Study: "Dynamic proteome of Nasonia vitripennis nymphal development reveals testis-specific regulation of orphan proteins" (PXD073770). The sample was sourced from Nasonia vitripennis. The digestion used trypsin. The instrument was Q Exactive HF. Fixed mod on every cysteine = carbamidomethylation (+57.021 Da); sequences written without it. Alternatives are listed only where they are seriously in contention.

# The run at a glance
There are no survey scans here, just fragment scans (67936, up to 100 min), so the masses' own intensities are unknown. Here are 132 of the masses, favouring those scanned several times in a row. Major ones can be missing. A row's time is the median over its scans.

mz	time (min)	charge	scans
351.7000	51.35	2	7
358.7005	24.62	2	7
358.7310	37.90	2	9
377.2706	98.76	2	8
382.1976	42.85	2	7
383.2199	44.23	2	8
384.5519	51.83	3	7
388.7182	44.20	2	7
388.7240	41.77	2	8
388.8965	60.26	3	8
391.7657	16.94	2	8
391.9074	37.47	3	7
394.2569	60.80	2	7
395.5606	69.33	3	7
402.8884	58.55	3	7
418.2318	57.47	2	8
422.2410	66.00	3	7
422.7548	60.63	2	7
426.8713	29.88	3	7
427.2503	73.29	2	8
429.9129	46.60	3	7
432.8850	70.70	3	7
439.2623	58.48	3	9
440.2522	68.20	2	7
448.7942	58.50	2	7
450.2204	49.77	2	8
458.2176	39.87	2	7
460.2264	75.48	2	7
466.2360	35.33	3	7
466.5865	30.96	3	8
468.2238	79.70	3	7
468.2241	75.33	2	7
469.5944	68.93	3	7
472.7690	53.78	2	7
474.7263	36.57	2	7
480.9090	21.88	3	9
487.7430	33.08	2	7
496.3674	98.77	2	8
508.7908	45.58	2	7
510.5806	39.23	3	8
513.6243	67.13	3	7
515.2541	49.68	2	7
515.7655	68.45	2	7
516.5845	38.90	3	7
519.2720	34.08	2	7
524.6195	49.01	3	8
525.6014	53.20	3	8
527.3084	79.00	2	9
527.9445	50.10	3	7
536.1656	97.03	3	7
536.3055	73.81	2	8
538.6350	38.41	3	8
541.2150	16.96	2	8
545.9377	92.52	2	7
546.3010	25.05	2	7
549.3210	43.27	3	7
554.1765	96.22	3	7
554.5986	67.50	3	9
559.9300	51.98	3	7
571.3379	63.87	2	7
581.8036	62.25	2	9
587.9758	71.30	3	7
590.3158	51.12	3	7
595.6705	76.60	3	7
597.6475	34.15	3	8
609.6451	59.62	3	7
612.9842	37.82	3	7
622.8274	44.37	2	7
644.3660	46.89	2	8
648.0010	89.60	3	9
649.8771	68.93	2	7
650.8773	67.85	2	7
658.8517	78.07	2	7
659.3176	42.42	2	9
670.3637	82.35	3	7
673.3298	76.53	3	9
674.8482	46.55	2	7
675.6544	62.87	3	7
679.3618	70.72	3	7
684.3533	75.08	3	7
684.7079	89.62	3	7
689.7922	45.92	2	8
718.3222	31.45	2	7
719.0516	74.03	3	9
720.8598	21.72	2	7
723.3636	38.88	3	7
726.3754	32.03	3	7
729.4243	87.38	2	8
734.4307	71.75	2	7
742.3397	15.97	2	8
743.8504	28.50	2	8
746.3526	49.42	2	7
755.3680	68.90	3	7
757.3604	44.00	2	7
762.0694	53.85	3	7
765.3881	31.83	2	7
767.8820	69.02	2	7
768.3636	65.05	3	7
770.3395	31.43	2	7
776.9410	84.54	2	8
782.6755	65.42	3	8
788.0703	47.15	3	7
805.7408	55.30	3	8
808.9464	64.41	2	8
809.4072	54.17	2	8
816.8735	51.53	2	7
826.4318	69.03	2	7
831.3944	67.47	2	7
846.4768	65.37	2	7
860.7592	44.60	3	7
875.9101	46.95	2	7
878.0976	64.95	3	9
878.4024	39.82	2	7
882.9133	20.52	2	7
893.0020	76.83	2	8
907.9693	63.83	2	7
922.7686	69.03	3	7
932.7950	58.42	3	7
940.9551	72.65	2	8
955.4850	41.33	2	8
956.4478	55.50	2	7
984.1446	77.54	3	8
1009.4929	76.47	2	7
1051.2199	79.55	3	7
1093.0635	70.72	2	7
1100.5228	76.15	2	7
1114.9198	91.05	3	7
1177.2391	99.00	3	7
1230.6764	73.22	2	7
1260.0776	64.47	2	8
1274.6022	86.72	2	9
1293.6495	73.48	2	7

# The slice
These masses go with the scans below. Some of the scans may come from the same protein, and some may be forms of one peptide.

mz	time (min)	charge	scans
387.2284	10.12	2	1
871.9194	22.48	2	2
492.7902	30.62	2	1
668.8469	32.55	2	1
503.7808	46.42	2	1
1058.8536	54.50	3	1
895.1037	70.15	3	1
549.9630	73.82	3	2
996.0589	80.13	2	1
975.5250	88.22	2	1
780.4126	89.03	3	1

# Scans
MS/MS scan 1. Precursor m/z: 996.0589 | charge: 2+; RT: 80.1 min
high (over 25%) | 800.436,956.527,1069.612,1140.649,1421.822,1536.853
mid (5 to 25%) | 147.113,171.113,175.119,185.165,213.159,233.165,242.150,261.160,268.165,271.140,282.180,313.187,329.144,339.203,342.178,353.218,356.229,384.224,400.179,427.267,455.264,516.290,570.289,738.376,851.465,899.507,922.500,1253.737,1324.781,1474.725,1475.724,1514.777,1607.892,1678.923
Match: GIAAAADPALAIGVGNIGGNIR - 99%
Protein: EndoU domain-containing protein (A0A7M7G8R8)
Marked peaks: b2 = 171.11, y1 = 175.12, b3 = 242.15, int(VGN) = 271.14, int(PAL) = 282.18, b4 = 313.19, int(AAAD) = 329.14, int(GNIG) = 342.18, int(PALA) = 353.22, a5 = 356.23, b5 = 384.22, a6 = 427.27, b6 = 455.26, y5 = 516.29, b7 = 570.29, b9 = 738.38, y8 = 800.44, b10 = 851.47, y9 = 899.51, b11 = 922.50, y10 = 956.53, y11 = 1069.61, y12 = 1140.65, y13 = 1253.74, y14 = 1324.78, y15 = 1421.82, y16 = 1536.85, y17 = 1607.89, y18 = 1678.92

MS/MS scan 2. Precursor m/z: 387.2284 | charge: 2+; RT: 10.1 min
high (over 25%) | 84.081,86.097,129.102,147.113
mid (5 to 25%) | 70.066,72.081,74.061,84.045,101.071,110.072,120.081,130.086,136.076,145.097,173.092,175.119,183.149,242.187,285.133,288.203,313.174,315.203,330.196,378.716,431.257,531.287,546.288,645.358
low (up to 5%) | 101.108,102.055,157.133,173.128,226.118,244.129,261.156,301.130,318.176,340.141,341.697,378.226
Match: KVDLGNK - 99%
Protein: EndoU domain-containing protein (A0A7M7G8R8)
Marked peaks: immonium V = 72.08, immonium K-NH3 = 84.08, immonium L/I = 86.10, a1 = 101.11, y1-H2O = 129.10, y1-NH3 = 130.09, y1 = 147.11, y2-NH3 = 244.13, y2 = 261.16, a3 = 315.20, y3 = 318.18, precursor-H2O 2+ = 378.23, precursor-NH3 2+ = 378.72, y4 = 431.26, y5 = 546.29, y6 = 645.36

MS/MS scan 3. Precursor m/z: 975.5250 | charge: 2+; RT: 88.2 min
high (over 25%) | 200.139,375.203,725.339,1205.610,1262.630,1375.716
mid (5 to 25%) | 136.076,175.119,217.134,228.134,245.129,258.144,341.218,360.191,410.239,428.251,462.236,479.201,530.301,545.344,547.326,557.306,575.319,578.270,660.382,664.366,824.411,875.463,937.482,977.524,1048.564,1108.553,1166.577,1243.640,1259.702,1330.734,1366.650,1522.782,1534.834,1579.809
Match: SGLLGFLGPGNLVFVCGSR - 90%
Protein: Disco-interacting protein 2 homolog A (A0A7M7H7J8)
Marked peaks: y1 = 175.12, int(NL-CO) = 200.14, int(NL) = 228.13, b3 = 258.14, int(GLLG) = 341.22, int(GFLG) = 375.20, b5-H2O = 410.24, b5 = 428.25, y4 = 479.20, a6 = 547.33, b6-H2O = 557.31, b6 = 575.32, y5 = 578.27, y6 = 725.34, y7 = 824.41, y10 = 1108.55, y11 = 1205.61, y12 = 1262.63, y13 = 1375.72, y14 = 1522.78, y15 = 1579.81

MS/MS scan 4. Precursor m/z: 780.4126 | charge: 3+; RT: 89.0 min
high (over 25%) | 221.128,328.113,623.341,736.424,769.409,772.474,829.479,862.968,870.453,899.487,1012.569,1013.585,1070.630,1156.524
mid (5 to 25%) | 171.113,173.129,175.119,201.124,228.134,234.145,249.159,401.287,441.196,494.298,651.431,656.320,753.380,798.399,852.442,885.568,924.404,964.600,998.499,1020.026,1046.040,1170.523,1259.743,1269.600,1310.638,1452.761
Match: GDSELHDAVFVVGALDEAILLR - 90%
Protein: Disco-interacting protein 2 homolog A (A0A7M7H7J8)
Marked peaks: y1 = 175.12, y3 = 401.29, y7 = 829.48, b9 = 924.40, y9 = 1013.59, y10 = 1070.63, b11 = 1170.52, b12 = 1269.60

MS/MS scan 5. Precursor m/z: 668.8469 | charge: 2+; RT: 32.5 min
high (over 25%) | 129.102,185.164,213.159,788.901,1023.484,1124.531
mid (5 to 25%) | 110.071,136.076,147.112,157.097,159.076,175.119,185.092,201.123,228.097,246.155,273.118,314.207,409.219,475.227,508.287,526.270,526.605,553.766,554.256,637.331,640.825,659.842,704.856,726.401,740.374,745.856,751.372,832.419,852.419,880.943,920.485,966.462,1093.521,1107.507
Match: LVTGNTNEVYAR - 99%
Protein: Disco-interacting protein 2 homolog A (A0A7M7H7J8)
Marked peaks: immonium Y = 136.08, int(TG) = 159.08, y1 = 175.12, a2 = 185.16, int(VT) = 201.12, b2 = 213.16, y2 = 246.16, int(TGN) = 273.12, b3 = 314.21, y3 = 409.22, y4 = 508.29, y10-H2O 2+ = 553.77, y10-NH3 2+ = 554.26, y5 = 637.33, precursor-H2O 2+ = 659.84, y6 = 751.37, y7 = 852.42, y8 = 966.46, y9 = 1023.48, y10-NH3 = 1107.51, y10 = 1124.53

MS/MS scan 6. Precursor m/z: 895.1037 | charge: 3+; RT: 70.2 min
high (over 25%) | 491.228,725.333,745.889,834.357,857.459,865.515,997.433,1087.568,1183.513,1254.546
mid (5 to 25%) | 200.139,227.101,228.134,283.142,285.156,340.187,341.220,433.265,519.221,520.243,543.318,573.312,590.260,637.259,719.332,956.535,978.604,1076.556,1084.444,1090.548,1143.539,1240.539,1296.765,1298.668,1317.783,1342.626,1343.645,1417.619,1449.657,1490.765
Match: EVHSAGDSVSDVGPASVMVGNIVQGNR at M+2 - 90%
Protein: Disco-interacting protein 2 homolog A (A0A7M7H7J8)
Marked peaks: int(GNI) = 285.16, int(IVQ) = 341.22, y5 = 573.31, y8 = 857.46, y9 = 956.54, b11 = 1084.44, y10 = 1087.57, b12 = 1183.51, b13 = 1240.54

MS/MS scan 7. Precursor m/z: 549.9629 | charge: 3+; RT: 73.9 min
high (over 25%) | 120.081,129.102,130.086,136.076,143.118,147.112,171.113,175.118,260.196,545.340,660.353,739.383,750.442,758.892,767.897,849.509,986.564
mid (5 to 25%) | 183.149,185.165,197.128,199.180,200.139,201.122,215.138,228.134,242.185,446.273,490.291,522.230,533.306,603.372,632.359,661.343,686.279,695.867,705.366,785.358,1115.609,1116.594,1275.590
Match: IGSAGFEHVFLTELK - 99%
Protein: EndoU domain-containing protein (A0A7M7G8R8)
Marked peaks: immonium F = 120.08, y1-H2O = 129.10, y1-NH3 = 130.09, a2 = 143.12, y1 = 147.11, b2 = 171.11, int(LT-H2O) = 197.13, int(LT) = 215.14, y2-H2O = 242.19, y2 = 260.20, y4 = 490.29, y5 = 603.37, y11 2+ = 660.35, y12 2+ = 695.87, y13 2+ = 739.38, y6 = 750.44, y14-H2O 2+ = 758.89, y14 2+ = 767.90, y7 = 849.51, y8 = 986.56, y9 = 1115.61

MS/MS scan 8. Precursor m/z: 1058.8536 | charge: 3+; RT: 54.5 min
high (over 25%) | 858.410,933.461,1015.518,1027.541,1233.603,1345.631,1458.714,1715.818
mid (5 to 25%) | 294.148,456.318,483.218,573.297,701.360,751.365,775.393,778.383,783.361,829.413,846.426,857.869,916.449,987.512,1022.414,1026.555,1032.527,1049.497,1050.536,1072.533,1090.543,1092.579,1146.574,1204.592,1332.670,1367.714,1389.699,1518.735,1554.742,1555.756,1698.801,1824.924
Match: RTESVQQSVGGTDIPGDNVSNVSASEVDVAR at M+1 - 99%
Protein: Disco-interacting protein 2 homolog A (A0A7M7H7J8)
Marked peaks: int(PGDNV) = 483.22, b5 = 573.30, b6 = 701.36, y7 = 775.39, b15 2+ = 778.38, b7 = 829.41, y8 = 846.43, y17 2+ = 858.41, b8 = 916.45, y9 = 933.46, a9 = 987.51, b9 = 1015.52, y10 = 1032.53, b10 = 1072.53, y11 = 1146.57, y12 = 1233.60, y13 = 1332.67, b13 = 1345.63, b14 = 1458.71, b15 = 1555.76, y17-NH3 = 1698.80, y17 = 1715.82

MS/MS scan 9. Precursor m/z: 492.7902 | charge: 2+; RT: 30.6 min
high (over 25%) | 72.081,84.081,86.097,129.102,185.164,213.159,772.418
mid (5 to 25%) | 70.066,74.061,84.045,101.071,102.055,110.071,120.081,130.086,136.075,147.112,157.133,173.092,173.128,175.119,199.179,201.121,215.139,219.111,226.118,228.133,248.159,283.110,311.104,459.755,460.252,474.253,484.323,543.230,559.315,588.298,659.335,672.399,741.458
Match: VIIANPETK - 99%
Protein: Disco-interacting protein 2 homolog A (A0A7M7H7J8)
Marked peaks: immonium P = 70.07, immonium V = 72.08, immonium T = 74.06, immonium E-H2O = 84.05, immonium K-NH3 = 84.08, immonium L/I = 86.10, immonium E = 102.06, y1-H2O = 129.10, y1-NH3 = 130.09, y1 = 147.11, a2 = 185.16, b2 = 213.16, y2 = 248.16, y4 = 474.25, y5 = 588.30, y6 = 659.34, y7 = 772.42

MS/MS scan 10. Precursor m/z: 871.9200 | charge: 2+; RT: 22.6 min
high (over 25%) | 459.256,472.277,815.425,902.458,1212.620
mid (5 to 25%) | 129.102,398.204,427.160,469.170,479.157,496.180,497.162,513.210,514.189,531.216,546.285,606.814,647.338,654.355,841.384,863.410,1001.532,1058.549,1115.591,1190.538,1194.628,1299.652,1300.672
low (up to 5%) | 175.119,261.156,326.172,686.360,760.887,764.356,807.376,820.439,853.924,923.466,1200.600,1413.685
Match: GSANNSPGGVSPATSPTGGK - 99%
Protein: EndoU domain-containing protein (A0A7M7G8R8)
Marked peaks: y1-H2O = 129.10, y3 = 261.16, int(PGGVS) = 398.20, b5-NH3 = 427.16, y5 = 459.26, b6-H2O = 513.21, b6-NH3 = 514.19, b6 = 531.22, y6 = 546.29, y14 2+ = 606.81, y7 = 647.34, y9 = 815.43, b10 = 841.38, precursor-NH3 2+ = 863.41, y10 = 902.46, y11 = 1001.53, y12 = 1058.55, y14 = 1212.62, y15 = 1299.65, y16 = 1413.69

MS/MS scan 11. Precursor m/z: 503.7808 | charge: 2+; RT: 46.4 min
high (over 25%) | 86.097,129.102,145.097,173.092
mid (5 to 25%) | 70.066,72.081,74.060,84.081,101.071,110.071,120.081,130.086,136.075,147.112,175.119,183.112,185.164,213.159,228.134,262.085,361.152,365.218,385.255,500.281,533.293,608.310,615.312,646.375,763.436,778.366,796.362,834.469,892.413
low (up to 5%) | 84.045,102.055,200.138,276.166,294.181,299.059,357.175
Match: TAAGEVIAFK - 99%
Protein: Disco-interacting protein 2 homolog A (A0A7M7H7J8)
Marked peaks: immonium V = 72.08, a1 = 74.06, immonium E-H2O = 84.05, immonium K-NH3 = 84.08, immonium L/I = 86.10, immonium E = 102.06, immonium F = 120.08, y1-H2O = 129.10, y1-NH3 = 130.09, a2 = 145.10, y1 = 147.11, b2 = 173.09, int(VI-CO) = 185.16, int(VI) = 213.16, y2 = 294.18, int(AGEV) = 357.18, y3 = 365.22, y7 = 763.44, y8 = 834.47
Another precursor seems to contribute: INYDDPLR (2+), giving y1 = 175.12, b2 = 228.13, y3 = 385.26, y4 = 500.28, y5 = 615.31, y6 = 778.37, y7 = 892.41

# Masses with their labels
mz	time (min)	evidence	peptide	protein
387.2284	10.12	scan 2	KVDLGNK	EndoU domain-containing protein (A0A7M7G8R8)
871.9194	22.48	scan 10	GSANNSPGGVSPATSPTGGK	EndoU domain-containing protein (A0A7M7G8R8)
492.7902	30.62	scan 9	VIIANPETK	Disco-interacting protein 2 homolog A (A0A7M7H7J8)
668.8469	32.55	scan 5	LVTGNTNEVYAR	Disco-interacting protein 2 homolog A (A0A7M7H7J8)
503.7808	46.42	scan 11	TAAGEVIAFK	Disco-interacting protein 2 homolog A (A0A7M7H7J8)
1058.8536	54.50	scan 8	RTESVQQSVGGTDIPGDNVSNVSASEVDVAR at M+1	Disco-interacting protein 2 homolog A (A0A7M7H7J8)
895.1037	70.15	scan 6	EVHSAGDSVSDVGPASVMVGNIVQGNR at M+2	Disco-interacting protein 2 homolog A (A0A7M7H7J8)
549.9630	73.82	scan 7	IGSAGFEHVFLTELK	EndoU domain-containing protein (A0A7M7G8R8)
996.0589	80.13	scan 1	GIAAAADPALAIGVGNIGGNIR	EndoU domain-containing protein (A0A7M7G8R8)
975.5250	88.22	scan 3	SGLLGFLGPGNLVFVCGSR	Disco-interacting protein 2 homolog A (A0A7M7H7J8)
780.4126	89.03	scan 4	GDSELHDAVFVVGALDEAILLR	Disco-interacting protein 2 homolog A (A0A7M7H7J8)

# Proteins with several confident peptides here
- Scans 1, 2, 7 and 10: 4 peptides of EndoU domain-containing protein (A0A7M7G8R8). These scans cover residues 75-96, 272-291, 522-536 and 567-573 of its 649 residues.
- Scans 3, 4, 5, 6, 8, 9 and 11: 7 peptides of Disco-interacting protein 2 homolog A (A0A7M7H7J8). These scans cover residues 1198-1207, 1519-1537, 1672-1698, 2106-2114, 2154-2165 and 2174-2226 of its 2332 residues.